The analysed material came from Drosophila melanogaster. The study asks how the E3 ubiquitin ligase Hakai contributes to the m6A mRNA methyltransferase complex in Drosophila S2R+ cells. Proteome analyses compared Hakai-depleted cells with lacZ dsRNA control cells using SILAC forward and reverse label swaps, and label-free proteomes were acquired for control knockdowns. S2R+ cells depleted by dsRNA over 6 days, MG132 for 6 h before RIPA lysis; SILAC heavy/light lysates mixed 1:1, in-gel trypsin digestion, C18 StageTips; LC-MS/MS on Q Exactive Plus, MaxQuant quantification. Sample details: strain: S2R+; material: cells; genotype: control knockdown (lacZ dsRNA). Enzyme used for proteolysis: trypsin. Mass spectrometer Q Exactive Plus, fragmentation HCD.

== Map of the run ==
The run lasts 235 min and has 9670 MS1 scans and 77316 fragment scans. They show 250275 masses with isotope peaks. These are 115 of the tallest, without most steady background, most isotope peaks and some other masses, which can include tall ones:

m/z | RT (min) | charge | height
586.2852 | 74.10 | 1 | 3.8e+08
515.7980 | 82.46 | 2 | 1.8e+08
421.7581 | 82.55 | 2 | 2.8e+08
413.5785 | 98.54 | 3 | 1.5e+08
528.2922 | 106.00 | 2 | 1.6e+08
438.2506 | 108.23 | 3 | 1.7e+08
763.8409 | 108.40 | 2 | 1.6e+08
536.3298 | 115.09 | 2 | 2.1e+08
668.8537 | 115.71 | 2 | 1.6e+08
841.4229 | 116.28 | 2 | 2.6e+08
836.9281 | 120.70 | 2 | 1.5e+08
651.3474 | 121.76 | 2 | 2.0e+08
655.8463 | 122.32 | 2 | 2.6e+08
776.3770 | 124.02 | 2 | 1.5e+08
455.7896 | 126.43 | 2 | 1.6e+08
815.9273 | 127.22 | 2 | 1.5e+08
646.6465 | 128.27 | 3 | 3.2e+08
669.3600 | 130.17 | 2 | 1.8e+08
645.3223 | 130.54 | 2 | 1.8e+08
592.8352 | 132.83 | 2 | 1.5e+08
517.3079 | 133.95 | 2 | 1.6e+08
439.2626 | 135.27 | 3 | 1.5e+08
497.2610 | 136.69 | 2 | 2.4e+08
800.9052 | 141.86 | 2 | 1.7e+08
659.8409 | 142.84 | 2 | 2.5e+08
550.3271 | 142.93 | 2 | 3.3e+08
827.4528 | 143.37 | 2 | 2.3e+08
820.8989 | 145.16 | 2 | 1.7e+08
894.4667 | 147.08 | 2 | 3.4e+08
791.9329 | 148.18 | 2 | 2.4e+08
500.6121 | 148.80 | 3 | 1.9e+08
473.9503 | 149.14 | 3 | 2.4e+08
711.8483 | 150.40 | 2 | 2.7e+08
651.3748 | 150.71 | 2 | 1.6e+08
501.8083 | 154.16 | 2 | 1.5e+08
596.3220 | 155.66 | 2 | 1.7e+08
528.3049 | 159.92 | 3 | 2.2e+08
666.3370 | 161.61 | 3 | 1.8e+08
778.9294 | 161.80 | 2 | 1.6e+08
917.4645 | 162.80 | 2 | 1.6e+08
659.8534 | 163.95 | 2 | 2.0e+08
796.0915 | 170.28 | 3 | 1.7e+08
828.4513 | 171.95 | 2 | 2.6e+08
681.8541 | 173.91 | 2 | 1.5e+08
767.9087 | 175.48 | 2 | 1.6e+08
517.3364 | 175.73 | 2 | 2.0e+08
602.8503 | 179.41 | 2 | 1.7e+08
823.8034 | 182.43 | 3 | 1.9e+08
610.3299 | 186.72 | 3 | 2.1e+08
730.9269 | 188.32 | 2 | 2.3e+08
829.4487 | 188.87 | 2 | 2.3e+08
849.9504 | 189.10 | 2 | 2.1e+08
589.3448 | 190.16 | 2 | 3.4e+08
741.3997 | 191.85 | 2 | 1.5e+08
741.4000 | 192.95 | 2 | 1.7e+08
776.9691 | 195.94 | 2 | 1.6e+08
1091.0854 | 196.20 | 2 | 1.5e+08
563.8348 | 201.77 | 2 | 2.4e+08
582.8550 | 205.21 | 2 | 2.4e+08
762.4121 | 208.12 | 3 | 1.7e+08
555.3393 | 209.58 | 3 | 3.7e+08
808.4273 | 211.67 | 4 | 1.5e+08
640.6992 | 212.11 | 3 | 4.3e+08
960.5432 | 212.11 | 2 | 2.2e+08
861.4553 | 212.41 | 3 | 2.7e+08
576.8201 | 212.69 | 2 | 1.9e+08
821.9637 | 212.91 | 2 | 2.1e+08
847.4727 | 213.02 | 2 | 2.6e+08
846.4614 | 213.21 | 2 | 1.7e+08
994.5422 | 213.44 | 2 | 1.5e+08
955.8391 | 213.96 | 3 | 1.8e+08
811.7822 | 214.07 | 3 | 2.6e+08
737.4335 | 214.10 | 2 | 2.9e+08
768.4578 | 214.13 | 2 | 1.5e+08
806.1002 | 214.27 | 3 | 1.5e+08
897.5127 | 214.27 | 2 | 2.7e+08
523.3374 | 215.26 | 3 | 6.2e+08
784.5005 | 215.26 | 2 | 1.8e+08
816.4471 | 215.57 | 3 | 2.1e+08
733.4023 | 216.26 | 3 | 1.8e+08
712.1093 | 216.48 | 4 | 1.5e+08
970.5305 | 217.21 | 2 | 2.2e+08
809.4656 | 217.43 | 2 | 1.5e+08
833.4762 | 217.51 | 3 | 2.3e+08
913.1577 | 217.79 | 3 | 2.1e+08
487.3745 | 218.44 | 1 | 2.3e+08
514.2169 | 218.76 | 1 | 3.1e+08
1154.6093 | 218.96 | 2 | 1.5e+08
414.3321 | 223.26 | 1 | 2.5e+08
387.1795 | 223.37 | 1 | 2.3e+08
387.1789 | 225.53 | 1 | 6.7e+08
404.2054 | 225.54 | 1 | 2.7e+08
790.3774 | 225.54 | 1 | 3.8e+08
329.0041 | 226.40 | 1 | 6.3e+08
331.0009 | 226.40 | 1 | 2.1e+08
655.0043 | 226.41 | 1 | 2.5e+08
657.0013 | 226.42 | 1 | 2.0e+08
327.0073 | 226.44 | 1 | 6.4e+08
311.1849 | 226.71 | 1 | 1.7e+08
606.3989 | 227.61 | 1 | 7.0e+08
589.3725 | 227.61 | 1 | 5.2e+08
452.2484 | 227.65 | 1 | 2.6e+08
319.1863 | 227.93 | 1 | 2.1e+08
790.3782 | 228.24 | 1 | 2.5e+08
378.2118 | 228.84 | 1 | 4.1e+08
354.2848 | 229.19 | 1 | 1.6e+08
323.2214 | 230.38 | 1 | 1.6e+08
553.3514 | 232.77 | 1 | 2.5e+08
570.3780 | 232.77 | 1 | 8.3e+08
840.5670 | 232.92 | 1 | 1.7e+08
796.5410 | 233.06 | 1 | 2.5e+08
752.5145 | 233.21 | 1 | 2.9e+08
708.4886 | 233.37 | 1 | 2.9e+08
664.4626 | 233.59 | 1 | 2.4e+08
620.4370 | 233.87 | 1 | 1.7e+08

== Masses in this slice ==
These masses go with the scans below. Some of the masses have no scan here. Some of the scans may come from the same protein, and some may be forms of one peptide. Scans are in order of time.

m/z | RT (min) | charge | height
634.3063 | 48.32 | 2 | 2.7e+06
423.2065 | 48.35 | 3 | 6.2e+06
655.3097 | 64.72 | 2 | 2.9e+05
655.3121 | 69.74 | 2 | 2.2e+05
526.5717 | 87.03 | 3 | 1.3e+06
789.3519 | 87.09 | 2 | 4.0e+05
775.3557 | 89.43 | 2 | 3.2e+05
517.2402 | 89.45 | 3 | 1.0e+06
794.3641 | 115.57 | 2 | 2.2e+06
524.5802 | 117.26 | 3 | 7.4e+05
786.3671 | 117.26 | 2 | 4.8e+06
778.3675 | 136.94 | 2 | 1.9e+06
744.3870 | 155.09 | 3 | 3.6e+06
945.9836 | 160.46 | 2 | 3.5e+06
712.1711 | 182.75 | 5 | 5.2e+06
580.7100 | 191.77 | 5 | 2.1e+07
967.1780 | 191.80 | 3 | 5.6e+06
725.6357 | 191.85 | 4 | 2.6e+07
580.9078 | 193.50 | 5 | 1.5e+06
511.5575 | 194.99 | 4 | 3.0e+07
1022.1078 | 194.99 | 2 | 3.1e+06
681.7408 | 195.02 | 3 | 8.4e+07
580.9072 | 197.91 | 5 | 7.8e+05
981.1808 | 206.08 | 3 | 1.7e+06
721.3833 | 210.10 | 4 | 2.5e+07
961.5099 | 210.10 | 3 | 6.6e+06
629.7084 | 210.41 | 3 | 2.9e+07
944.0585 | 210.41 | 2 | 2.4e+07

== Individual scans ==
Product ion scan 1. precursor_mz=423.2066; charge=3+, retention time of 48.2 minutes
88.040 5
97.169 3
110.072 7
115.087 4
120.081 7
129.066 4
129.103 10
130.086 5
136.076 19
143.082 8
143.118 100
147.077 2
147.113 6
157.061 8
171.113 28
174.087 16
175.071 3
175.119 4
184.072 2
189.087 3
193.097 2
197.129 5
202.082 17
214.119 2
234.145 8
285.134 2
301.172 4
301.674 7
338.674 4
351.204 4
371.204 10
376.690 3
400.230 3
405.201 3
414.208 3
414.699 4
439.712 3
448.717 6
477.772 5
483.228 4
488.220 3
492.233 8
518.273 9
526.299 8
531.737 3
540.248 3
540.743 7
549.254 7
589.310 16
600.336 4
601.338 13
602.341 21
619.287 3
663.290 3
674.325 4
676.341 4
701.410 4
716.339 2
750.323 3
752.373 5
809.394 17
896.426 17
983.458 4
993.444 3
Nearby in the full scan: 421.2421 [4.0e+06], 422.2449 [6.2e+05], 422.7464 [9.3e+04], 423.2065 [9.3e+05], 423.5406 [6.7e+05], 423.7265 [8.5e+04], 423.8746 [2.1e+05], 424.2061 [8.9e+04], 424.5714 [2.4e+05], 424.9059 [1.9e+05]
Peak annotations: 147.113 y1, 234.145 y2, 371.204 y3, 518.273 y4, 589.310 y5, 752.373 y6, 376.690 y6²⁺, 809.394 y7, 405.201 y7²⁺, 896.426 y8, 448.717 y8²⁺, 983.458 y9, 492.233 y9²⁺, 549.254 y10²⁺, 171.113 b2, 129.103 y1-H2O, 130.086 y1-NH3, 439.712 y8-H2O²⁺, 483.228 y9-H2O²⁺, 540.248 y10-H2O²⁺, 540.743 y10-NH3²⁺, 143.118 a2, 147.077 internal-SS-CO, 157.061 internal-SS-H2O, 174.087 internal-NS-CO, 175.071 internal-SS, 184.072 internal-NS-H2O, 202.082 internal-NS, 214.119 internal-VN, 285.134 internal-FH, 110.072 imm. H, 120.081 imm. F, 136.076 imm. Y
Peptide: AVNSSGYAFHSK - very strong
Protein: Fatty acid synthase (FASN1, B7Z001)

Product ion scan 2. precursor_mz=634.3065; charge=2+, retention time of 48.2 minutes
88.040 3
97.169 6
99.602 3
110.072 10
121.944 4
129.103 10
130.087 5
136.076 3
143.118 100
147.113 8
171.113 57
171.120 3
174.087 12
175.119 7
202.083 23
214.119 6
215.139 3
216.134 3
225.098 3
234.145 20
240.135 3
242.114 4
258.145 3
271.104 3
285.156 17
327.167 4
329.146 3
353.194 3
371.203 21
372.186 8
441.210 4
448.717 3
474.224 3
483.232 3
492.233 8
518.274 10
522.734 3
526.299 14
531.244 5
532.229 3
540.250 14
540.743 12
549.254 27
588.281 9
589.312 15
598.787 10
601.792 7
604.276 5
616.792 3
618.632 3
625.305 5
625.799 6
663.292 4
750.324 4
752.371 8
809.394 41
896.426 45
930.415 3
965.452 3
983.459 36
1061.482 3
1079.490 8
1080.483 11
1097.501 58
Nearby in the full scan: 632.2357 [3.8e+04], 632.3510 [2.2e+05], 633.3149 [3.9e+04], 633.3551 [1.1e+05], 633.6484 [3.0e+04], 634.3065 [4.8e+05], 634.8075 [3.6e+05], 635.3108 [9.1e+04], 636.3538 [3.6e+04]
Same neutral mass as scan 1, at another charge and at about the same time. Shared peaks include that scan's y5, y6, y7, y8, y8²⁺, y9, y9²⁺ and y10²⁺.
Peak annotations: 147.113 y1, 234.145 y2, 371.203 y3, 518.274 y4, 589.312 y5, 752.371 y6, 809.394 y7, 896.426 y8, 448.717 y8²⁺, 983.459 y9, 492.233 y9²⁺, 1097.501 y10, 549.254 y10²⁺, 598.787 y11²⁺, 171.113 b2, 285.156 b3, 372.186 b4, 129.103 y1-H2O, 130.087 y1-NH3, 216.134 y2-H2O, 353.194 y3-H2O, 965.452 y9-H2O, 483.232 y9-H2O²⁺, 1079.490 y10-H2O, 1080.483 y10-NH3, 540.250 y10-H2O²⁺, 540.743 y10-NH3²⁺, 441.210 b5-H2O, 143.118 a2, 625.305 p-H2O²⁺, 625.799 p-NH3²⁺, 174.087 internal-NS-CO, 202.083 internal-NS, 214.119 internal-VN, 225.098 internal-HS, 110.072 imm. H, 136.076 imm. Y
Peptide: AVNSSGYAFHSK - very strong
Protein: Fatty acid synthase (FASN1, B7Z001)

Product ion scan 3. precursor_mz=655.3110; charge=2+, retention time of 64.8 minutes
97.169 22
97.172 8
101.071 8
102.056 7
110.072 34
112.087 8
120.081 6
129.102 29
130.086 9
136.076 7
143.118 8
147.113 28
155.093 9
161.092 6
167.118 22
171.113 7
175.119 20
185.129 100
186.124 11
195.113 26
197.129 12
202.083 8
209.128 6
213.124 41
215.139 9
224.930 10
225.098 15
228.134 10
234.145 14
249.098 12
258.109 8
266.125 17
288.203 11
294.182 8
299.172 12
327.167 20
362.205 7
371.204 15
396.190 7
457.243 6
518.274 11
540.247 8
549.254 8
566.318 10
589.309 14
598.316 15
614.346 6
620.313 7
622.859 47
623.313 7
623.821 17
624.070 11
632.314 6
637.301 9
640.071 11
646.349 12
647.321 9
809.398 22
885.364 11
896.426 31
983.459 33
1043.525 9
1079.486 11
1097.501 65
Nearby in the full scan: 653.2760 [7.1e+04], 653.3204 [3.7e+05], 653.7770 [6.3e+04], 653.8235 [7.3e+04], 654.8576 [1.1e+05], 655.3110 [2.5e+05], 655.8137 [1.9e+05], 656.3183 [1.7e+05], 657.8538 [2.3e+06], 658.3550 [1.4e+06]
Against scan 2, this peptide measures about 42.01 Da heavier. Recurring here: scan 2's y3, y4, y5, y7, y8, y9, y10 and y10²⁺. Moved by the same mass: that scan's b2 to 213.124, b3 to 327.167.
Peak annotations: 147.113 y1, 234.145 y2, 371.204 y3, 518.274 y4, 589.309 y5, 809.398 y7, 896.426 y8, 983.459 y9, 1097.501 y10, 549.254 y10²⁺, 213.124 b2, 327.167 b3, 129.102 y1-H2O, 130.086 y1-NH3, 1079.486 y10-H2O, 195.113 b2-H2O, 396.190 b4-H2O, 540.247 b6-H2O, 185.129 a2, 299.172 a3, 202.083 internal-NS, 225.098 internal-HS, 110.072 imm. H, 120.081 imm. F, 136.076 imm. Y
Peptide: (+42.01)-AVNSSGYAFHSK - moderate
Protein: Fatty acid synthase (FASN1, B7Z001), if the peptide is right

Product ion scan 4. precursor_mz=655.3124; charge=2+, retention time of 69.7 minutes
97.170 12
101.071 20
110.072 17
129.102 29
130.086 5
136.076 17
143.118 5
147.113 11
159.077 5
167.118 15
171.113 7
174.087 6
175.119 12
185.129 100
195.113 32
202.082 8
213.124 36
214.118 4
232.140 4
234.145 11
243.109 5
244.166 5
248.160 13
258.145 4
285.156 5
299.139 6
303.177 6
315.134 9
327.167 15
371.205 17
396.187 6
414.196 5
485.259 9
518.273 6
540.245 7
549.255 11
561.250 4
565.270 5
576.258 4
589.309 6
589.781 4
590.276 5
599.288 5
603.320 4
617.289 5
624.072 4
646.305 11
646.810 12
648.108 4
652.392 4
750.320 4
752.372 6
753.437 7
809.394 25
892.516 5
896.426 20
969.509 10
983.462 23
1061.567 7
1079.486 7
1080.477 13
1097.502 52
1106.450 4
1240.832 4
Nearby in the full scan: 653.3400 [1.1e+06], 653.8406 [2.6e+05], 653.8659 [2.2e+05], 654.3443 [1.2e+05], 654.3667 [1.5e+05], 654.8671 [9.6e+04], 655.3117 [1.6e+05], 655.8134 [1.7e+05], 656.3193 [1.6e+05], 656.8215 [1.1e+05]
Relative to scan 2, this peptide measures about 42.01 Da heavier. Recurring here: scan 2's y4, y5, y6, y7, y8, y9, y10 and y10²⁺. Shifted by that mass: scan 2's b2 to 213.124, b3 to 327.167, b4 to 414.196.
Peak annotations: 147.113 y1, 234.145 y2, 371.205 y3, 518.273 y4, 589.309 y5, 752.372 y6, 809.394 y7, 896.426 y8, 983.462 y9, 1097.502 y10, 549.255 y10²⁺, 213.124 b2, 327.167 b3, 414.196 b4, 129.102 y1-H2O, 130.086 y1-NH3, 1079.486 y10-H2O, 1080.477 y10-NH3, 589.781 y11-H2O²⁺, 590.276 y11-NH3²⁺, 195.113 b2-H2O, 396.187 b4-H2O, 540.245 b6-H2O, 185.129 a2, 646.305 p-H2O²⁺, 174.087 internal-NS-CO, 202.082 internal-NS, 214.118 internal-VN, 110.072 imm. H, 136.076 imm. Y, 646.810 p-H2O²⁺ 13C
Peptide: (+42.01)-AVNSSGYAFHSK - moderate
Protein: Fatty acid synthase (FASN1, B7Z001), if the peptide is right

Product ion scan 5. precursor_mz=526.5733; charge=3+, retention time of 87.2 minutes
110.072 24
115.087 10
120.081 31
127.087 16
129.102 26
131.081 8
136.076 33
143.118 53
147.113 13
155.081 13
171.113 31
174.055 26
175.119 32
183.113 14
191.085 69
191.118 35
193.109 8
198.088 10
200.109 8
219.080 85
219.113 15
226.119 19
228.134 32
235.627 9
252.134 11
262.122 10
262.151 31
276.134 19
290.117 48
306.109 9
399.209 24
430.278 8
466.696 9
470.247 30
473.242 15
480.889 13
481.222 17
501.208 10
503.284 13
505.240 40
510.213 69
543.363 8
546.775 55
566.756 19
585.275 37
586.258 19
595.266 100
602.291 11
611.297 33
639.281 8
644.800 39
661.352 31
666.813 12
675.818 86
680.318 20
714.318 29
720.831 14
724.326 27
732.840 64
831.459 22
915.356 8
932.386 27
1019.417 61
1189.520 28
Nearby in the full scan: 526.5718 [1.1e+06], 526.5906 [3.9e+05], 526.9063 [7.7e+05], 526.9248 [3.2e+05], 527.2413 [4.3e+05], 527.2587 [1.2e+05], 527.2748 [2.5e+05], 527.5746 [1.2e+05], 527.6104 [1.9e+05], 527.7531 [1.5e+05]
Peak annotations: 175.119 y1, 262.151 y2, 399.209 y3, 200.109 y3²⁺, 470.247 y4, 235.627 y4²⁺, 585.275 y5, 714.318 y6, 932.386 y7, 466.696 y7²⁺, 1019.417 y8, 510.213 y8²⁺, 566.756 y9²⁺, 1189.520 y10, 595.266 y10²⁺, 644.800 y11²⁺, 680.318 y12²⁺, 219.080 b2, 290.117 b3, 915.356 y7-NH3, 501.208 y8-H2O²⁺, 586.258 y10-H2O²⁺, 155.081 b2-CH4SO, 226.119 b3-CH4SO, 191.085 a2, 262.122 a3, 505.240 p-CH4SO³⁺, 143.118 internal-AV-CO, 171.113 internal-AV, 228.134 internal-AVG, 306.109 internal-SW(+31.99), 110.072 imm. H
Peptide: M(+15.99)AAVGLSW(+31.99)EDAHSR - strong
Protein: Fatty acid synthase (FASN1, B7Z001)

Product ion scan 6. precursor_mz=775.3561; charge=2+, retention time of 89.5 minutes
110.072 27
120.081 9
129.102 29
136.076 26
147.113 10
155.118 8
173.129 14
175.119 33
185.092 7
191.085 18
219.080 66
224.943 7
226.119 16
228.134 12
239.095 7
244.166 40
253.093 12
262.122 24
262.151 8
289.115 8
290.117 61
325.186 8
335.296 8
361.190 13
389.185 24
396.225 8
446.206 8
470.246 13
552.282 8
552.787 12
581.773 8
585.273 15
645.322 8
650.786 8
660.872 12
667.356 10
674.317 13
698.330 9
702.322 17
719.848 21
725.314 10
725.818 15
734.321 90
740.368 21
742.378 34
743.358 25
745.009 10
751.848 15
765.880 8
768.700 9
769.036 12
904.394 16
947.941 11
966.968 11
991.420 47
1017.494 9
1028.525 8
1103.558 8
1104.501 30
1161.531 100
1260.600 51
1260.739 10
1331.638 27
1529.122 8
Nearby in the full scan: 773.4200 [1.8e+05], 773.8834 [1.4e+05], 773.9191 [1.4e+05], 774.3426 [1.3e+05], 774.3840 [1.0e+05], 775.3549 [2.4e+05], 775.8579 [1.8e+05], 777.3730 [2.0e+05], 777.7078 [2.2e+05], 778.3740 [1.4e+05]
Relative to scan 5, the neutral mass is about 28.00 Da lighter. Recurring here: that scan's b2, b3, y1, y2, y4 and y5. Moved by the same mass: that scan's y7 to 904.394, y8 to 991.420, y10 to 1161.531.
Peak annotations: 175.119 y1, 262.151 y2, 470.246 y4, 585.273 y5, 904.394 y7, 991.420 y8, 1104.501 y9, 1161.531 y10, 1260.600 y11, 1331.638 y12, 219.080 b2, 290.117 b3, 389.185 b4, 446.206 b5, 226.119 b3-CH4SO, 325.186 b4-CH4SO, 191.085 a2, 262.122 a3, 361.190 a4, 743.358 p-CH4SO²⁺, 228.134 internal-AVG, 110.072 imm. H
Peptide: M(+15.99)AAVGLSW(+3.99)EDAHSR - strong
Protein: Fatty acid synthase (FASN1, B7Z001)

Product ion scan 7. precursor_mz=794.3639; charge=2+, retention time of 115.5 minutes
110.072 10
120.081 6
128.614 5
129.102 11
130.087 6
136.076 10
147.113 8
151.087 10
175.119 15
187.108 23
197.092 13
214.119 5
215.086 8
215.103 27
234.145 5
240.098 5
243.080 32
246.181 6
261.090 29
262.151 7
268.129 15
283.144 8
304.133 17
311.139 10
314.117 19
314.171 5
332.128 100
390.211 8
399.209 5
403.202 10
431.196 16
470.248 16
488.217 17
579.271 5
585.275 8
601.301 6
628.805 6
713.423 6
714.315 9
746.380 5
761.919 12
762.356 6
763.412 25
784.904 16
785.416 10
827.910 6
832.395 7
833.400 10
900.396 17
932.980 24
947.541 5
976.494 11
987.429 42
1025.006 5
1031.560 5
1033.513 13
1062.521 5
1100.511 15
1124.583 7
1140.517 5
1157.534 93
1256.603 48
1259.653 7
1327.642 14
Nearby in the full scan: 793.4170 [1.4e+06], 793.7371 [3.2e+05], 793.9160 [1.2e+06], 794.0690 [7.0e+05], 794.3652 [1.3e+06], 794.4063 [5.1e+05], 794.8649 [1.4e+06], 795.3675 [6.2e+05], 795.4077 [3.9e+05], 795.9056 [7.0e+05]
Compared with scan 5, the neutral mass is about 10.02 Da heavier. The peaks in common include scan 5's y1, y2, y3, y4, y5 and y6.
Peak annotations: 175.119 y1, 262.151 y2, 399.209 y3, 470.248 y4, 585.275 y5, 714.315 y6, 900.396 y7, 987.429 y8, 1100.511 y9, 1157.534 y10, 579.271 y10²⁺, 1256.603 y11, 628.805 y11²⁺, 1327.642 y12, 261.090 b2, 332.128 b3, 431.196 b4, 488.217 b5, 601.301 b6, 1140.517 y10-NH3, 197.092 b2-CH4SO, 243.080 b2-H2O, 268.129 b3-CH4SO, 314.117 b3-H2O, 304.133 a3, 403.202 a4, 110.072 imm. H
Peptide: (+42.01)-M(+15.99)AAVGLSWEDAHSR - strong
Protein: Fatty acid synthase (FASN1, B7Z001)

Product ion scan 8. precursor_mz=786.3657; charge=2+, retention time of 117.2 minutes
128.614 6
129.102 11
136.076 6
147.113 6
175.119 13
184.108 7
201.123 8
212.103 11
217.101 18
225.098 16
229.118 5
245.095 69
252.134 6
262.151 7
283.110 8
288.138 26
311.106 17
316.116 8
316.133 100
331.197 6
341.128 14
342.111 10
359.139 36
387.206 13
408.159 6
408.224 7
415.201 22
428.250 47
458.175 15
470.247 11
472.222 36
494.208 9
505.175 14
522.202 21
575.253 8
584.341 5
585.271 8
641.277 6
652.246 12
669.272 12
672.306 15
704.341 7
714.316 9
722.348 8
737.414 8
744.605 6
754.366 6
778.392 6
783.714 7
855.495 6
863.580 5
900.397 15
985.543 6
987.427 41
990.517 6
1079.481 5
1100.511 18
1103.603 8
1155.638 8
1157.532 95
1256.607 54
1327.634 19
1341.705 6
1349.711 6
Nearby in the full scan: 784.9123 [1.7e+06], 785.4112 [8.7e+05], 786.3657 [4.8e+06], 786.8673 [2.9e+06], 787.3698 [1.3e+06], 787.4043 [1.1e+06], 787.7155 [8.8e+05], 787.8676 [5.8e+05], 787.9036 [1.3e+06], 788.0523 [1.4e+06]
Compared with scan 5, this peptide measures about 5.98 Da lighter. The peaks in common include that scan's y1, y2, y4, y5 and y6.
Peak annotations: 175.119 y1, 262.151 y2, 470.247 y4, 585.271 y5, 714.316 y6, 900.397 y7, 987.427 y8, 1100.511 y9, 1157.532 y10, 1256.607 y11, 1327.634 y12, 245.095 b2, 316.133 b3, 415.201 b4, 472.222 b5, 252.134 b3-CH4SO, 408.224 b5-CH4SO, 217.101 a2, 288.138 a3, 387.206 a4, 754.366 p-CH4SO²⁺, 201.123 internal-LS, 225.098 internal-HS, 316.116 internal-EDA
Peptide: (+26.02)-M(+15.99)AAVGLSWEDAHSR - strong
Protein: Fatty acid synthase (FASN1, B7Z001)

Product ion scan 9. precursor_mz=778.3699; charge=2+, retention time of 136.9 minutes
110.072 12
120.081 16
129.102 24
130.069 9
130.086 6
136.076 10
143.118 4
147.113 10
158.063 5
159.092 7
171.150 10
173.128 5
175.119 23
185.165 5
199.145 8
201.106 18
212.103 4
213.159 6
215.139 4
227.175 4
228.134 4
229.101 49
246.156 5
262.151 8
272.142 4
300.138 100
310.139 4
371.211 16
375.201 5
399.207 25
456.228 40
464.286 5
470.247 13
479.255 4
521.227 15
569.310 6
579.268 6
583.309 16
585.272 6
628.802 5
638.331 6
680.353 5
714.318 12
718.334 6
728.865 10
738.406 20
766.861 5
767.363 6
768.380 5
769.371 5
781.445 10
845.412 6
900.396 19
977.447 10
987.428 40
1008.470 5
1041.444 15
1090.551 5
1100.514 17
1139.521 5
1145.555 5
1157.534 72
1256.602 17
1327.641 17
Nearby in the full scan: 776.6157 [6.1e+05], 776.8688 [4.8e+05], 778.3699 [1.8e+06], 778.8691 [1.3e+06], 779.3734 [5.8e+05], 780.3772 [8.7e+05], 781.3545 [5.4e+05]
Relative to scan 8, this peptide measures about 15.99 Da lighter. The peaks in common include scan 8's y4, y5, y6, y7, y8, y9, y11 and y12. Moved by the same mass: that scan's b2 to 229.101, b3 to 300.138, b4 to 399.207, b5 to 456.228.
Peak annotations: 175.119 y1, 262.151 y2, 470.247 y4, 585.272 y5, 714.318 y6, 900.396 y7, 987.428 y8, 1100.514 y9, 579.268 y10²⁺, 1256.602 y11, 628.802 y11²⁺, 1327.641 y12, 158.063 b1, 229.101 b2, 300.138 b3, 399.207 b4, 456.228 b5, 569.310 b6, 1157.534 b11, 638.331 b7-H2O, 1139.521 b11-H2O, 130.069 a1, 201.106 a2, 272.142 a3, 371.211 a4, 769.371 p-H2O²⁺, 228.134 internal-AVG, 110.072 imm. H, 159.092 imm. W
Peptide: (+26.02)-MAAVGLSWEDAHSR - strong
Protein: Fatty acid synthase (FASN1, B7Z001)

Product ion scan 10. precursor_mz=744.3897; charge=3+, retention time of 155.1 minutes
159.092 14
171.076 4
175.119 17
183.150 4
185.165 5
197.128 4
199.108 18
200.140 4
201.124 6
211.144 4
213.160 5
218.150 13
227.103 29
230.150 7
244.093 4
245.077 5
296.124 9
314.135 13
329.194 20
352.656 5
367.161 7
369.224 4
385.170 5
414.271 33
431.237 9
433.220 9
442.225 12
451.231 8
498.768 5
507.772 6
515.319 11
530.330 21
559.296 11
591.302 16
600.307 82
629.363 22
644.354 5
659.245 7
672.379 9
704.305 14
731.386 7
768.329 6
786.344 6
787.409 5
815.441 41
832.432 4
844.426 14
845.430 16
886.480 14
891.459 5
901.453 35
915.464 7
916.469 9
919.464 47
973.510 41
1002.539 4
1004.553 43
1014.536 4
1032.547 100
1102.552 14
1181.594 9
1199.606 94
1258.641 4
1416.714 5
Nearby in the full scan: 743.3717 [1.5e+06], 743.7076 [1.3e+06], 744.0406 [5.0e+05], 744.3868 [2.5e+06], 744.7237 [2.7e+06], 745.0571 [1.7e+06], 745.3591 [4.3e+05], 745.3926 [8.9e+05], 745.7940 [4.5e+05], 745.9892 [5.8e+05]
Peak annotations: 218.150 y2, 414.271 y4, 515.319 y5, 629.363 y6, 815.441 y7, 886.480 y8, 973.510 y9, 1102.552 y10, 1199.606 y11, 600.307 y11²⁺, 329.194 b3, 644.354 b5, 731.386 b6, 832.432 b7, 919.464 b8, 1032.547 b9, 1258.641 b11, 1416.714 b13, 200.140 y2-H2O, 201.124 y2-NH3, 1181.594 y11-H2O, 591.302 y11-H2O²⁺, 901.453 b8-H2O, 451.231 b8-H2O²⁺, 1014.536 b9-H2O, 507.772 b9-H2O²⁺, 1004.553 a9, 183.150 internal-IP-CO, 197.128 internal-PV, 199.108 internal-TP, 211.144 internal-IP, 227.103 internal-PE, 296.124 internal-PES-H2O, 314.135 internal-PES, 385.170 internal-PESA, 559.296 internal-RW(+15.99)IS, 159.092 imm. W
Peptide: TARW(+15.99)ISTSIPESAWNTPVAK - moderate
Protein: Fatty acid synthase (FASN1, B7Z001), if the peptide is right

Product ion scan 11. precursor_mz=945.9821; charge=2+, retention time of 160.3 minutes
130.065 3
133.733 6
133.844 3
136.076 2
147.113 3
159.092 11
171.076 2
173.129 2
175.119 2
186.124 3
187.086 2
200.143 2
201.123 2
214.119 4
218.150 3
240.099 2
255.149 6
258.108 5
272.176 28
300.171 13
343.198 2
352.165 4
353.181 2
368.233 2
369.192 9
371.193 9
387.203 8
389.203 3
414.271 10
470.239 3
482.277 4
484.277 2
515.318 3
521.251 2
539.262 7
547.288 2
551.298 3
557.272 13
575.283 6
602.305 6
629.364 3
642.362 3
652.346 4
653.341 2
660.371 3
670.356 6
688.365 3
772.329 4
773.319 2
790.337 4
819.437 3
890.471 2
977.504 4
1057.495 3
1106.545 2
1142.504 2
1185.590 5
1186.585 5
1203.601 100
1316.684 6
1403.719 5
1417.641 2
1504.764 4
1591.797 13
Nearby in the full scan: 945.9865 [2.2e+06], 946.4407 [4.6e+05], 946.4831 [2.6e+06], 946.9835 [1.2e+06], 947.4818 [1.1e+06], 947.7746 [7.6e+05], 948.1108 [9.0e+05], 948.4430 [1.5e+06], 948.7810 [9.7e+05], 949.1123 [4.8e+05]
Peak annotations: 147.113 y1, 218.150 y2, 414.271 y4, 515.318 y5, 629.364 y6, 819.437 y7, 890.471 y8, 977.504 y9, 1106.545 y10, 1203.601 y11, 602.305 y11²⁺, 1316.684 y12, 1403.719 y13, 1504.764 y14, 1591.797 y15, 300.171 b2, 387.203 b3, 575.283 b5, 688.365 b6, 201.123 y2-NH3, 1185.590 y11-H2O, 1186.585 y11-NH3, 369.192 b3-H2O, 470.239 b4-H2O, 557.272 b5-H2O, 670.356 b6-H2O, 272.176 a2, 547.288 a5, 660.371 a6, 389.203 internal-ISTS, 159.092 imm. W
Peptide: WISTSIPESAW(+3.99)NTPVAK - strong
Protein: Fatty acid synthase (FASN1, B7Z001)

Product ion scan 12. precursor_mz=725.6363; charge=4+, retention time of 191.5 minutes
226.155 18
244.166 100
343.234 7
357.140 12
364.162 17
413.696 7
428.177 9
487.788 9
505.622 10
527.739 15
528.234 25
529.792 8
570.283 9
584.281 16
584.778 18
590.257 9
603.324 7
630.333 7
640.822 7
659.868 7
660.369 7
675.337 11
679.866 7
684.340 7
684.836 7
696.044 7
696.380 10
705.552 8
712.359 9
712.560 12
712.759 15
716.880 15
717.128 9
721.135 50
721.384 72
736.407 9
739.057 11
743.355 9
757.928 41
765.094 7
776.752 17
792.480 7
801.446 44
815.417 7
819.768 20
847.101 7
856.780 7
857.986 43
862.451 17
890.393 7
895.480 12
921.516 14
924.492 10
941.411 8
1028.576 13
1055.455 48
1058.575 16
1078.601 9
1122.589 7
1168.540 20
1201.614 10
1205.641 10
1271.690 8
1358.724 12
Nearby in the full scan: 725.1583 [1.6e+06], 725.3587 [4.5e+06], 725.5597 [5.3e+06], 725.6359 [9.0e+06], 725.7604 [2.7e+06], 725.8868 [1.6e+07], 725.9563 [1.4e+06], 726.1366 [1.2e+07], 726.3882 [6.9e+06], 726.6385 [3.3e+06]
Peak annotations: 244.166 y2, 343.234 y3, 792.480 y7, 921.516 y8, 1058.575 y9, 529.792 y9²⁺, 1205.641 y10, 603.324 y10²⁺, 659.868 y11²⁺, 757.928 y13²⁺, 505.622 y13³⁺, 801.446 y14²⁺, 857.986 y15²⁺, 1028.576 y18²⁺, 895.480 y24³⁺, 924.492 y25³⁺, 226.155 y2-H2O, 357.140 b4-NH3, 428.177 b5-NH3, 590.257 b6-H2O, 364.162 b7-H2O²⁺, 413.696 b8-H2O²⁺, 941.411 b9-NH3, 1055.455 b10-NH3, 527.739 b10-H2O²⁺, 528.234 b10-NH3²⁺, 1168.540 b11-NH3, 584.281 b11-H2O²⁺, 584.778 b11-NH3²⁺, 640.822 b12-H2O²⁺, 684.340 b13-H2O²⁺, 684.836 b13-NH3²⁺, 1201.614 b22-H2O²⁺, 721.135 p-H2O⁴⁺, 721.384 p-NH3⁴⁺, 660.369 y11²⁺ 13C
Peptide: QSSAAYHVNNLLSPVLFHEALQHVPK - very strong
Protein: Fatty acid synthase (FASN1, B7Z001)

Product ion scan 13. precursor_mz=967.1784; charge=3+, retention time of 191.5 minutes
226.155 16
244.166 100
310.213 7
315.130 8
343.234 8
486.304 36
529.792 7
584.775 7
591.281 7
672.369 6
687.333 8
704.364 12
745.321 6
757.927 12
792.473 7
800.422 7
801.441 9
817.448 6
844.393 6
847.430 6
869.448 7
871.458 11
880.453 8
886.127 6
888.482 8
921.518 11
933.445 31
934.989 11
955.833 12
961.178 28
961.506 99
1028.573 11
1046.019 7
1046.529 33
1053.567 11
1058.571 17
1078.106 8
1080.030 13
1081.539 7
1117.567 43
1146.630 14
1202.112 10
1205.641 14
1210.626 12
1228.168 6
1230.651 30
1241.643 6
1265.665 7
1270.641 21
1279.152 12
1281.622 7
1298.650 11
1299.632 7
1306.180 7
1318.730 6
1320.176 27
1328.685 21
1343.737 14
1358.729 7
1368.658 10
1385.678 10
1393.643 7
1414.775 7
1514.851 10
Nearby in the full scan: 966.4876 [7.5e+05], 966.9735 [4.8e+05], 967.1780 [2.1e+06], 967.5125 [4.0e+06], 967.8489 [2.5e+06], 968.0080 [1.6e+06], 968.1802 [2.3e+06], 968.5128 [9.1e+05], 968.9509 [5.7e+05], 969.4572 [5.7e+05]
Same neutral mass as scan 12, at another charge and at about the same time. Shared peaks include scan 12's y7, y8, y9, y9²⁺, y10, y13²⁺, y14²⁺ and y18²⁺.
Peak annotations: 244.166 y2, 343.234 y3, 792.473 y7, 921.518 y8, 1058.571 y9, 529.792 y9²⁺, 1205.641 y10, 1318.730 y11, 1514.851 y13, 757.927 y13²⁺, 801.441 y14²⁺, 1028.573 y18²⁺, 1078.106 y19²⁺, 1146.630 y20²⁺, 1228.168 y21²⁺, 745.321 b7, 844.393 b8, 1298.650 b12, 1385.678 b13, 1210.626 b22²⁺, 1279.152 b23²⁺, 1328.685 b24²⁺, 226.155 y2-H2O, 584.775 b11-NH3²⁺, 1281.622 b12-NH3, 1368.658 b13-NH3, 1046.019 b19-NH3²⁺, 1081.539 b20-NH3²⁺, 1202.112 b22-NH3²⁺, 1270.641 b23-NH3²⁺, 1320.176 b24-NH3²⁺, 961.178 p-H2O³⁺, 961.506 p-NH3³⁺, 310.213 internal-PVL
Peptide: QSSAAYHVNNLLSPVLFHEALQHVPK - very strong
Protein: Fatty acid synthase (FASN1, B7Z001)
Probable co-eluting peptide: YLNEALLAINM(+15.99)ADPITR (2+, m/z 967.51): 486.304 y4, 591.281 b5, 672.369 y6, 704.364 b6, 817.448 b7, 888.482 b8, 933.445 y8, 1046.529 y9, 1117.567 y10, 1230.651 y11, 1343.737 y12, 1414.775 y13

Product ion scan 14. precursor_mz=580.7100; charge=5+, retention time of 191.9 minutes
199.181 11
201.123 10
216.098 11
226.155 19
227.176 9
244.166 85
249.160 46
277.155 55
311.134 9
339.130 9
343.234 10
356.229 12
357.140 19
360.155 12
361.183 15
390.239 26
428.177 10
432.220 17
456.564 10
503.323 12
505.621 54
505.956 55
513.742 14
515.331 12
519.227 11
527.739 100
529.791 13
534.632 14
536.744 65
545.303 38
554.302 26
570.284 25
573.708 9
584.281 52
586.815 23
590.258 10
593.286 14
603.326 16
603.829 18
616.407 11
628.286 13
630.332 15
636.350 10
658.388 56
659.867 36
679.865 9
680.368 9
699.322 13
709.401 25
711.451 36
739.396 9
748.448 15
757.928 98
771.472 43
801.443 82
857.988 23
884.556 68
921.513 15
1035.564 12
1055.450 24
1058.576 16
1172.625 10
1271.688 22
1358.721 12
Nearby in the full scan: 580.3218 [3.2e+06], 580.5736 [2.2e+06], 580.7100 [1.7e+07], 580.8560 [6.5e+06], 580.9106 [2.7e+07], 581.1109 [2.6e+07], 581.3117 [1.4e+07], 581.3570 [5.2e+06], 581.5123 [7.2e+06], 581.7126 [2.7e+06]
Same neutral mass as scan 13, in a different charge state and at about the same time. Recurring here: scan 13's y2, y3, y8, y9, y9²⁺, y13²⁺ and y14²⁺.
Peak annotations: 244.166 y2, 343.234 y3, 921.513 y8, 1058.576 y9, 529.791 y9²⁺, 603.326 y10²⁺, 659.867 y11²⁺, 709.401 y12²⁺, 757.928 y13²⁺, 505.621 y13³⁺, 801.443 y14²⁺, 534.632 y14³⁺, 857.988 y15²⁺, 216.098 b2, 536.744 b10²⁺, 593.286 b11²⁺, 226.155 y2-H2O, 357.140 b4-NH3, 428.177 b5-NH3, 590.258 b6-H2O, 1055.450 b10-NH3, 527.739 b10-H2O²⁺, 584.281 b11-H2O²⁺, 199.181 internal-LL-CO, 201.123 internal-LS, 227.176 internal-LL, 505.956 y13³⁺ 13C, 603.829 y10²⁺ 13C
Peptide: QSSAAYHVNNLLSPVLFHEALQHVPK - strong
Protein: Fatty acid synthase (FASN1, B7Z001)
Probable co-eluting peptide: YLLLLIAGER (2+, m/z 580.86): 277.155 b2, 361.183 y3, 390.239 b3, 432.220 y4, 503.323 b4, 545.303 y5, 616.407 b5, 658.388 y6, 771.472 y7, 884.556 y8

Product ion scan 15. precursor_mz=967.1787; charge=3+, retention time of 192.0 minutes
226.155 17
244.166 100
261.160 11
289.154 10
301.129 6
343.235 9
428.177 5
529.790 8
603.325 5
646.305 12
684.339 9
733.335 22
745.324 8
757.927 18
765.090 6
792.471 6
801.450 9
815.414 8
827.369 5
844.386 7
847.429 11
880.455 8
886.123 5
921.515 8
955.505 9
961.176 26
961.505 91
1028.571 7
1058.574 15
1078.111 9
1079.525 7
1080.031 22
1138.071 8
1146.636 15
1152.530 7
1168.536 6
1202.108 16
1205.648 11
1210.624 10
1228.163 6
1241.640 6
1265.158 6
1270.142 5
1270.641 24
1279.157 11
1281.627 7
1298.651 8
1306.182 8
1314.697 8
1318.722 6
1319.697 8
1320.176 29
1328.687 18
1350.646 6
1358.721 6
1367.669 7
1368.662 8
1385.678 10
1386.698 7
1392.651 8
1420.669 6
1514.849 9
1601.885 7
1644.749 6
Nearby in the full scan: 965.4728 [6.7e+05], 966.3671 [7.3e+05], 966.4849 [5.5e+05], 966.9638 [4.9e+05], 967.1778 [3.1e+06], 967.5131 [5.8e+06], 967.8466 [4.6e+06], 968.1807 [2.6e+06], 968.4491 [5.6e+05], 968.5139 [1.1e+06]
The same neutral mass as scan 14, in a different charge state and at about the same time. Shared peaks include scan 14's y2, y3, y8, y9, y9²⁺, y10²⁺, y13²⁺ and y14²⁺.
Peak annotations: 244.166 y2, 343.235 y3, 792.471 y7, 921.515 y8, 1058.574 y9, 529.790 y9²⁺, 1205.648 y10, 603.325 y10²⁺, 1318.722 y11, 1514.849 y13, 757.927 y13²⁺, 1601.885 y14, 801.450 y14²⁺, 1028.571 y18²⁺, 1078.111 y19²⁺, 1146.636 y20²⁺, 1228.163 y21²⁺, 745.324 b7, 1298.651 b12, 1385.678 b13, 1210.624 b22²⁺, 1279.157 b23²⁺, 1328.687 b24²⁺, 226.155 y2-H2O, 428.177 b5-NH3, 827.369 b8-NH3, 1168.536 b11-NH3, 1281.627 b12-NH3, 1367.669 b13-H2O, 1368.662 b13-NH3, 684.339 b13-H2O²⁺, 1138.071 b21-NH3²⁺, 1202.108 b22-NH3²⁺, 1270.142 b23-H2O²⁺, 1270.641 b23-NH3²⁺, 1320.176 b24-NH3²⁺, 961.176 p-H2O³⁺, 961.505 p-NH3³⁺, 261.160 internal-LF, 301.129 internal-YH
Peptide: QSSAAYHVNNLLSPVLFHEALQHVPK - very strong
Protein: Fatty acid synthase (FASN1, B7Z001)

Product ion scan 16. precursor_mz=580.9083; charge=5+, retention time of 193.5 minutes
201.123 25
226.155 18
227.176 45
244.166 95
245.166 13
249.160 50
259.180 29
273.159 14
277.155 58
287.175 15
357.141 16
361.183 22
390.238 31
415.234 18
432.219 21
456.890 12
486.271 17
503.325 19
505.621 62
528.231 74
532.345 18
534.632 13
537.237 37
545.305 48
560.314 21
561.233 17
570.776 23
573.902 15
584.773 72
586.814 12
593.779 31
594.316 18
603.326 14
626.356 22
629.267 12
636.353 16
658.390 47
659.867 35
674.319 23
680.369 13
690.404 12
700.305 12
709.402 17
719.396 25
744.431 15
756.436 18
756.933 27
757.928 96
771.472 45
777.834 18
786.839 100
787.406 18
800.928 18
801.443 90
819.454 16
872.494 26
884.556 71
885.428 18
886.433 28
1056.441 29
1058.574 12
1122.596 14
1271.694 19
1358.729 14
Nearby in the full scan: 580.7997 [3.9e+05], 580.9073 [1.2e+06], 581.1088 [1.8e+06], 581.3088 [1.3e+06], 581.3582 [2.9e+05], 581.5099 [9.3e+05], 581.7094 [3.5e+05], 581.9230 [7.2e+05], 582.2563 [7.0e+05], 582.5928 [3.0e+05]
Relative to scan 12, this peptide measures about 0.99 Da heavier. The peaks in common include scan 12's y2, y9, y10²⁺, y11²⁺, y13²⁺, y13³⁺ and y14²⁺.
Peak annotations: 244.166 y2, 1058.574 y9, 603.326 y10²⁺, 659.867 y11²⁺, 709.402 y12²⁺, 757.928 y13²⁺, 505.621 y13³⁺, 801.443 y14²⁺, 534.632 y14³⁺, 537.237 b10²⁺, 593.779 b11²⁺, 226.155 y2-H2O, 594.316 y10-H2O²⁺, 357.141 b4-H2O, 1056.441 b10-NH3, 528.231 b10-H2O²⁺, 584.773 b11-H2O²⁺
Peptide: Q(+0.98)SSAAYHVNNLLSPVLFHEALQHVPK - weak; alternatively QSSAAYHVNN(+0.98)LLSPVLFHEALQHVPK - very weak; alternatively QSSAAYHVN(+0.98)NLLSPVLFHEALQHVPK - very weak
Protein: Fatty acid synthase (FASN1, B7Z001)

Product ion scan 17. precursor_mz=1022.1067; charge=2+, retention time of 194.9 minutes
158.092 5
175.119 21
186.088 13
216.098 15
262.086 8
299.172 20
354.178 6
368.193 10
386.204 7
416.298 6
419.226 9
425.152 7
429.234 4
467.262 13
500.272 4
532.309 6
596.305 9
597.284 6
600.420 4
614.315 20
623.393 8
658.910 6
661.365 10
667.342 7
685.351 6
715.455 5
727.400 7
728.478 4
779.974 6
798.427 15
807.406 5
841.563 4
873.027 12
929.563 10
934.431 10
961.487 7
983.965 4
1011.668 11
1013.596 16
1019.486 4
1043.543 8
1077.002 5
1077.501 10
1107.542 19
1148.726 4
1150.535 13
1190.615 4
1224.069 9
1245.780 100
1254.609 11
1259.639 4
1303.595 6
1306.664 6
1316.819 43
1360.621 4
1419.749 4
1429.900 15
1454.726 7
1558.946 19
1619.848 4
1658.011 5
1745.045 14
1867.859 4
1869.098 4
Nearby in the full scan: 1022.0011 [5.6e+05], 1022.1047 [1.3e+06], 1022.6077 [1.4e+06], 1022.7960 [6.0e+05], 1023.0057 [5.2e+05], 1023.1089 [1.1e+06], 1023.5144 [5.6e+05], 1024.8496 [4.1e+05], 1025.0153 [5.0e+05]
Peak annotations: 175.119 y1, 416.298 y3, 600.420 y5, 728.478 y6, 841.563 y7, 1011.668 y9, 1148.726 y10, 1245.780 y11, 623.393 y11²⁺, 1316.819 y12, 658.910 y12²⁺, 1429.900 y13, 715.455 y13²⁺, 1558.946 y14, 779.974 y14²⁺, 1658.011 y15, 1745.045 y16, 873.027 y16²⁺, 929.563 y17²⁺, 186.088 b2, 299.172 b3, 386.204 b4, 614.315 b6, 727.400 b7, 1869.098 b18, 368.193 b4-H2O, 467.262 b5-H2O, 596.305 b6-H2O, 597.284 b6-NH3, 158.092 a2, 1013.596 p-NH3²⁺, 429.234 internal-ISVE
Peptide: NAISVEIAPHGLLQAILKR - very strong
Protein: Fatty acid synthase (FASN1, B7Z001)

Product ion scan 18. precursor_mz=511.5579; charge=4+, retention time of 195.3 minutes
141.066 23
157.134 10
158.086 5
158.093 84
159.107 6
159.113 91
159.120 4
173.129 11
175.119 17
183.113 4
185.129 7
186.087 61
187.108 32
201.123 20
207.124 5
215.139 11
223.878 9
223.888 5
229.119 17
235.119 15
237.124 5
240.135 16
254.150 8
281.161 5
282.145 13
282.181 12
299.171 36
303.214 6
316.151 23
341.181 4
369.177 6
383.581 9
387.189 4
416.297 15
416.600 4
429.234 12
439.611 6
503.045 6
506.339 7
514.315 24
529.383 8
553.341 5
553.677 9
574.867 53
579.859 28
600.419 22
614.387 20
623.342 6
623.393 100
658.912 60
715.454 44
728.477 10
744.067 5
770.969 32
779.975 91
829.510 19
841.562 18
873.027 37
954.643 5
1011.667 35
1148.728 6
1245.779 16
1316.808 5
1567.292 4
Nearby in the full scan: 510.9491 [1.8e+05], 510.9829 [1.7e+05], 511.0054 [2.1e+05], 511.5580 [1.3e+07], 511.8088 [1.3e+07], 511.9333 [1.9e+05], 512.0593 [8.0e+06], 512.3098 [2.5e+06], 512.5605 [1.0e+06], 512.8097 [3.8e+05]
The same neutral mass as scan 17, at another charge and at about the same time. Recurring here: scan 17's y10, y11, y11²⁺, y12, y12²⁺, y13²⁺, y14²⁺ and y16²⁺.
Peak annotations: 175.119 y1, 303.214 y2, 416.297 y3, 529.383 y4, 600.419 y5, 728.477 y6, 841.562 y7, 954.643 y8, 1011.667 y9, 506.339 y9²⁺, 1148.728 y10, 574.867 y10²⁺, 383.581 y10³⁺, 1245.779 y11, 623.393 y11²⁺, 1316.808 y12, 658.912 y12²⁺, 439.611 y12³⁺, 715.454 y13²⁺, 779.975 y14²⁺, 829.510 y15²⁺, 553.341 y15³⁺, 873.027 y16²⁺, 186.087 b2, 299.171 b3, 770.969 y14-H2O²⁺, 281.161 b3-H2O, 282.145 b3-NH3, 369.177 b4-NH3, 158.093 a2, 157.134 internal-AI-CO, 159.113 internal-SV-CO, 173.129 internal-IS-CO, 183.113 internal-IS-H2O, 185.129 internal-AI, 187.108 internal-SV, 201.123 internal-IS, 207.124 internal-PH-CO, 229.119 internal-VE, 235.119 internal-PH, 282.181 internal-IAP, 316.151 internal-SVE, 429.234 internal-ISVE, 553.677 y15³⁺ 13C
Peptide: NAISVEIAPHGLLQAILKR - very strong
Protein: Fatty acid synthase (FASN1, B7Z001)

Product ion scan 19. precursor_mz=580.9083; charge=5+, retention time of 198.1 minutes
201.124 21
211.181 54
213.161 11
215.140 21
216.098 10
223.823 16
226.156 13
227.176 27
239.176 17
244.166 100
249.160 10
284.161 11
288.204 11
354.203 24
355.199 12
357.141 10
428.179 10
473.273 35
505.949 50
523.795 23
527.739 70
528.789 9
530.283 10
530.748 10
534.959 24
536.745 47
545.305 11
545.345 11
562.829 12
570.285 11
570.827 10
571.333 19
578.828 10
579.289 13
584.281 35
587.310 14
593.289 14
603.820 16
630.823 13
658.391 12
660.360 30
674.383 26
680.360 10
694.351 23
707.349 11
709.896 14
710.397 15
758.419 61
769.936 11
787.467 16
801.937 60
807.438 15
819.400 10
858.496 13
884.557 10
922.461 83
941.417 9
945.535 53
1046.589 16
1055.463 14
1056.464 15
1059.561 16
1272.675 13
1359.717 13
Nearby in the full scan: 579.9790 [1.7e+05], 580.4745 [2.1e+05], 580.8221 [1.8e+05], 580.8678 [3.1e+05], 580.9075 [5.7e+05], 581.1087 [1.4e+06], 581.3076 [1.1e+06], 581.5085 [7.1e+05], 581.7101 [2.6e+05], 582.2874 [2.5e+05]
Compared with scan 12, this peptide measures about 0.99 Da heavier. The peaks in common include that scan's y2. Shifted by that mass, divided by the ion's charge: scan 12's y9 to 1059.561, y9²⁺ to 530.283, y10²⁺ to 603.820, y11²⁺ to 660.360, y13²⁺ to 758.419.
Peak annotations: 244.166 y2, 1059.561 y9, 530.283 y9²⁺, 603.820 y10²⁺, 660.360 y11²⁺, 709.896 y12²⁺, 758.419 y13²⁺, 505.949 y13³⁺, 801.937 y14²⁺, 534.959 y14³⁺, 216.098 b2, 536.745 b10²⁺, 593.289 b11²⁺, 226.156 y2-H2O, 357.141 b4-NH3, 428.179 b5-NH3, 941.417 b9-NH3, 1055.463 b10-NH3, 527.739 b10-H2O²⁺, 584.281 b11-H2O²⁺, 201.124 internal-LS, 213.161 internal-VL, 227.176 internal-LL, 284.161 internal-SPV, 710.397 y12²⁺ 13C, 1056.464 b10-NH3 13C
Peptide: QSSAAYHVNNLLSPVLFHEALQ(+0.98)HVPK - moderate
Protein: Fatty acid synthase (FASN1, B7Z001), if the peptide is right

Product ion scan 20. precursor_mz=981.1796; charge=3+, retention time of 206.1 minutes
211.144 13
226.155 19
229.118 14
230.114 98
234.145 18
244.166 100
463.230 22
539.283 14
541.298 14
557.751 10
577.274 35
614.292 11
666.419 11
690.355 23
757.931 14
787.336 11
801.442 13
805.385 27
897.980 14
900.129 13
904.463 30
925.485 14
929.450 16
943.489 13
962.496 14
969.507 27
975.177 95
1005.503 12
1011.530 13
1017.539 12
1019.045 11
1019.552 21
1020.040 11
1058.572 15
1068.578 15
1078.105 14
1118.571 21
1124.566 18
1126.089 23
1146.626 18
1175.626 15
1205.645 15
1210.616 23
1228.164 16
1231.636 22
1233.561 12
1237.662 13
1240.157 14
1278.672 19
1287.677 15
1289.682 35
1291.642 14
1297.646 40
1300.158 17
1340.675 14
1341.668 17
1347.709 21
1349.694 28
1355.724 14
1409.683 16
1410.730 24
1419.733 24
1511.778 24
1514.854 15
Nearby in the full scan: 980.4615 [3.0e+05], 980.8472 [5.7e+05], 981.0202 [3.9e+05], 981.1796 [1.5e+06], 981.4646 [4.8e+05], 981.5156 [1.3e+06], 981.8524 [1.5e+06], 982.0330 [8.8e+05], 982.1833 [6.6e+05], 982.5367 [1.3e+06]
Peak annotations: none made
Peptide: none found

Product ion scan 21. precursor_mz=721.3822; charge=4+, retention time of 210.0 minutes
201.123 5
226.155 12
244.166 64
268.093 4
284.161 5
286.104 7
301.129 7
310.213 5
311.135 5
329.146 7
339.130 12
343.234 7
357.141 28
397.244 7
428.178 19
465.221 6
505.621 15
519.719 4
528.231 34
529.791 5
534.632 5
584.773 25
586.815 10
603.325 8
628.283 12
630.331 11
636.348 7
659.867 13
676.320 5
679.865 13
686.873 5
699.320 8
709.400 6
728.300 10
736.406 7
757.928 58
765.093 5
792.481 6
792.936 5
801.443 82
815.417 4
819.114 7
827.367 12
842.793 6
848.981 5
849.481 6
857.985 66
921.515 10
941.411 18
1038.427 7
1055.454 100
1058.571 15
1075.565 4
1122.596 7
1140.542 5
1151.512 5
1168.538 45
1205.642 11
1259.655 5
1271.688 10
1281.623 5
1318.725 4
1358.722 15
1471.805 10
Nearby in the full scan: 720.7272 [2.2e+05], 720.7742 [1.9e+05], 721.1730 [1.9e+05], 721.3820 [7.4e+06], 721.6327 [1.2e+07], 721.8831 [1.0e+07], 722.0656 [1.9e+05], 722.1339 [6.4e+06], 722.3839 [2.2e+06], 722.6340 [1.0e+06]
Compared with scan 13, this peptide measures about 17.01 Da lighter. Recurring here: scan 13's y3, y8, y9, y9²⁺, y10, y11, y13²⁺ and y14²⁺. Shifted by that mass: that scan's b7 to 728.300, b8 to 827.367, b12 to 1281.623.
Peak annotations: 244.166 y2, 343.234 y3, 921.515 y8, 1058.571 y9, 529.791 y9²⁺, 1205.642 y10, 603.325 y10²⁺, 1318.725 y11, 659.867 y11²⁺, 709.400 y12²⁺, 757.928 y13²⁺, 505.621 y13³⁺, 801.443 y14²⁺, 534.632 y14³⁺, 857.985 y15²⁺, 819.114 y21³⁺, 842.793 y22³⁺, 286.104 b3, 357.141 b4, 428.178 b5, 728.300 b7, 827.367 b8, 941.411 b9, 1055.454 b10, 528.231 b10²⁺, 1168.538 b11, 584.773 b11²⁺, 1281.623 b12, 226.155 y2-H2O, 792.936 y14-NH3²⁺, 848.981 y15-H2O²⁺, 268.093 b3-H2O, 339.130 b4-H2O, 1038.427 b10-NH3, 519.719 b10-NH3²⁺, 1151.512 b11-NH3, 676.320 b13-NH3²⁺, 329.146 a4, 1140.542 a11, 201.123 internal-LS, 284.161 internal-SPV, 301.129 internal-YH, 310.213 internal-PVL, 397.244 internal-LSPV, 465.221 internal-HVNN, 849.481 y15-H2O²⁺ 13C
Peptide: (-17.03)-QSSAAYHVNNLLSPVLFHEALQHVPK - very strong
Protein: Fatty acid synthase (FASN1, B7Z001)

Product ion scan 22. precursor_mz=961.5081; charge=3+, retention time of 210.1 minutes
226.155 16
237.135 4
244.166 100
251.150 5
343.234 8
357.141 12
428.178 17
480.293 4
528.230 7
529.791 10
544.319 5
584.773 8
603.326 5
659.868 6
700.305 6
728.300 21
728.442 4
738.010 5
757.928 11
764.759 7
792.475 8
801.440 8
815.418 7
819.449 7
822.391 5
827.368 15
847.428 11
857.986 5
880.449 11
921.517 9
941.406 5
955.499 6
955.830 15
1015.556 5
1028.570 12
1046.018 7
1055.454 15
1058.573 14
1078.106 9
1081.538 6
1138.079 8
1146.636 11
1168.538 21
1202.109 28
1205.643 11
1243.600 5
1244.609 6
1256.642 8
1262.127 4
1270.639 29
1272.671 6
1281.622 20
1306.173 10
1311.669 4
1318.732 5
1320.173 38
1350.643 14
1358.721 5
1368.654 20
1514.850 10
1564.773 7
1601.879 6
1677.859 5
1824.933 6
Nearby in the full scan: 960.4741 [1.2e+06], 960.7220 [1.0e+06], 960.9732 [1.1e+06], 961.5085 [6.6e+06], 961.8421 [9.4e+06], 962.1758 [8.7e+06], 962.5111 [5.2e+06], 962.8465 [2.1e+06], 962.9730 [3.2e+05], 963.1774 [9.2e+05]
Same neutral mass as scan 21, at another charge and at about the same time. Recurring here: that scan's y9²⁺, y10, y10²⁺, y11, y11²⁺, y13²⁺, y14²⁺ and y15²⁺.
Peak annotations: 244.166 y2, 343.234 y3, 480.293 y4, 792.475 y7, 921.517 y8, 1058.573 y9, 529.791 y9²⁺, 1205.643 y10, 603.326 y10²⁺, 1318.732 y11, 659.868 y11²⁺, 1514.850 y13, 757.928 y13²⁺, 1601.879 y14, 801.440 y14²⁺, 857.986 y15²⁺, 1028.570 y18²⁺, 1078.106 y19²⁺, 1146.636 y20²⁺, 357.141 b4, 428.178 b5, 728.300 b7, 827.368 b8, 941.406 b9, 1055.454 b10, 528.230 b10²⁺, 1168.538 b11, 584.773 b11²⁺, 1281.622 b12, 1368.654 b13, 1564.773 b15, 1677.859 b16, 1824.933 b17, 1046.018 b19²⁺, 1081.538 b20²⁺, 1138.079 b21²⁺, 1202.109 b22²⁺, 1270.639 b23²⁺, 1320.173 b24²⁺, 226.155 y2-H2O, 1350.643 b13-H2O, 1262.127 b23-NH3²⁺, 1311.669 b24-NH3²⁺, 700.305 a7, 955.499 p-H2O³⁺, 955.830 p-NH3³⁺, 237.135 internal-HV
Peptide: (-17.03)-QSSAAYHVNNLLSPVLFHEALQHVPK - strong
Protein: Fatty acid synthase (FASN1, B7Z001)

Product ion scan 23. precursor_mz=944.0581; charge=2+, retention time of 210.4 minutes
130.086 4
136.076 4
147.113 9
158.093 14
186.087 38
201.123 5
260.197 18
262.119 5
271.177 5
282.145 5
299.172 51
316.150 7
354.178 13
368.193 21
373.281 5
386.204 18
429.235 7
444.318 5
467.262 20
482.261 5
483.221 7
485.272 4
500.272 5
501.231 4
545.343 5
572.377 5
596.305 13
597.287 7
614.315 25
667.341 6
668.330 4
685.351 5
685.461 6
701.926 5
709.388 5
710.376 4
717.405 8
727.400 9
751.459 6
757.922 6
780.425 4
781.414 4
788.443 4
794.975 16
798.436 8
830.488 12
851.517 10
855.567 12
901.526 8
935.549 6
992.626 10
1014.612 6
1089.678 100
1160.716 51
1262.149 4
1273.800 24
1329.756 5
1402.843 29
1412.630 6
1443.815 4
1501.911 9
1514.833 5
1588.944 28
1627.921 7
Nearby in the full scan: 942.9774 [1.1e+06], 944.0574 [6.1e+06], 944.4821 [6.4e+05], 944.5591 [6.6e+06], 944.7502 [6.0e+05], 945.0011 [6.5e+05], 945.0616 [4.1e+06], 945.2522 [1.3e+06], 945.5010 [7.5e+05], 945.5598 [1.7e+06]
Against scan 17, the neutral mass is about 156.10 Da lighter. Shared peaks include that scan's b2, b3, b4, b6 and b7. Moved by the same mass: scan 17's y3 to 260.197 (y2 here), y5 to 444.318 (y4 here), y6 to 572.377 (y5 here), y7 to 685.461 (y6 here), y9 to 855.567 (y8 here).
Peak annotations: 147.113 y1, 260.197 y2, 373.281 y3, 444.318 y4, 572.377 y5, 685.461 y6, 855.567 y8, 992.626 y9, 1089.678 y10, 545.343 y10²⁺, 1160.716 y11, 1273.800 y12, 1402.843 y13, 701.926 y13²⁺, 1501.911 y14, 751.459 y14²⁺, 1588.944 y15, 794.975 y15²⁺, 851.517 y16²⁺, 186.087 b2, 299.172 b3, 386.204 b4, 485.272 b5, 614.315 b6, 727.400 b7, 798.436 b8, 1514.833 b15, 757.922 b15²⁺, 1627.921 b16, 130.086 y1-NH3, 282.145 b3-NH3, 368.193 b4-H2O, 467.262 b5-H2O, 596.305 b6-H2O, 597.287 b6-NH3, 709.388 b7-H2O, 710.376 b7-NH3, 780.425 b8-H2O, 781.414 b8-NH3, 158.093 a2, 271.177 a3, 935.549 p-NH3²⁺, 201.123 internal-IS, 316.150 internal-SVE, 429.235 internal-ISVE
Peptide: NAISVEIAPHGLLQAILK - very strong
Protein: Fatty acid synthase (FASN1, B7Z001)

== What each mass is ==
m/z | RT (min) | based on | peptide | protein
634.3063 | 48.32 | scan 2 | AVNSSGYAFHSK | FASN1
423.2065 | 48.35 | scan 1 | AVNSSGYAFHSK | FASN1
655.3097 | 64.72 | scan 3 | (+42.01)-AVNSSGYAFHSK (uncertain) | FASN1, if the peptide is right
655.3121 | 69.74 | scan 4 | (+42.01)-AVNSSGYAFHSK (uncertain) | FASN1, if the peptide is right
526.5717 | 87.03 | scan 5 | M(+15.99)AAVGLSW(+31.99)EDAHSR | FASN1
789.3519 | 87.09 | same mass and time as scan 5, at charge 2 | M(+15.99)AAVGLSW(+31.99)EDAHSR | FASN1
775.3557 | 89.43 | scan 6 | M(+15.99)AAVGLSW(+3.99)EDAHSR | FASN1
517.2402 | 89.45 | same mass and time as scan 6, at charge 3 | M(+15.99)AAVGLSW(+3.99)EDAHSR | FASN1
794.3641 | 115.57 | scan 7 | (+42.01)-M(+15.99)AAVGLSWEDAHSR | FASN1
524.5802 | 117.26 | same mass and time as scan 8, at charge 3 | (+26.02)-M(+15.99)AAVGLSWEDAHSR | FASN1
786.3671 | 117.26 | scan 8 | (+26.02)-M(+15.99)AAVGLSWEDAHSR | FASN1
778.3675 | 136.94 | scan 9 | (+26.02)-MAAVGLSWEDAHSR | FASN1
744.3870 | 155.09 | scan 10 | TARW(+15.99)ISTSIPESAWNTPVAK (uncertain) | FASN1, if the peptide is right
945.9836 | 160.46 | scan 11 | WISTSIPESAW(+3.99)NTPVAK | FASN1
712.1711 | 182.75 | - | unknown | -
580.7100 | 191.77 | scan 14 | QSSAAYHVNNLLSPVLFHEALQHVPK | FASN1
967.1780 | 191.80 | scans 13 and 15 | QSSAAYHVNNLLSPVLFHEALQHVPK | FASN1
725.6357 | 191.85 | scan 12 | QSSAAYHVNNLLSPVLFHEALQHVPK | FASN1
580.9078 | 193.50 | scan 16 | Q(+0.98)SSAAYHVNNLLSPVLFHEALQHVPK (site uncertain) | FASN1
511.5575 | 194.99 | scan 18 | NAISVEIAPHGLLQAILKR | FASN1
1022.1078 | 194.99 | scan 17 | NAISVEIAPHGLLQAILKR | FASN1
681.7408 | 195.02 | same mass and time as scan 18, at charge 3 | NAISVEIAPHGLLQAILKR | FASN1
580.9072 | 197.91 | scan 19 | QSSAAYHVNNLLSPVLFHEALQ(+0.98)HVPK (uncertain) | FASN1, if the peptide is right
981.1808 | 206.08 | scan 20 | unknown | -
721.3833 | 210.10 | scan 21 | (-17.03)-QSSAAYHVNNLLSPVLFHEALQHVPK | FASN1
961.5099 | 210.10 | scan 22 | (-17.03)-QSSAAYHVNNLLSPVLFHEALQHVPK | FASN1
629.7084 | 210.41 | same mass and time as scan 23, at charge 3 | NAISVEIAPHGLLQAILK | FASN1
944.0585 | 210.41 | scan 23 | NAISVEIAPHGLLQAILK | FASN1

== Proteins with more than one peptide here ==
- Scans 1, 2, 5, 6, 7, 8, 9, 11, 12, 13, 14, 15, 16, 17, 18, 21, 22 and 23: 6 peptides of Fatty acid synthase (FASN1, B7Z001). These scans cover residues 760-773, 814-825 and 852-913 of its 2540 residues. Scans 3, 4, 10 and 19 may belong here too.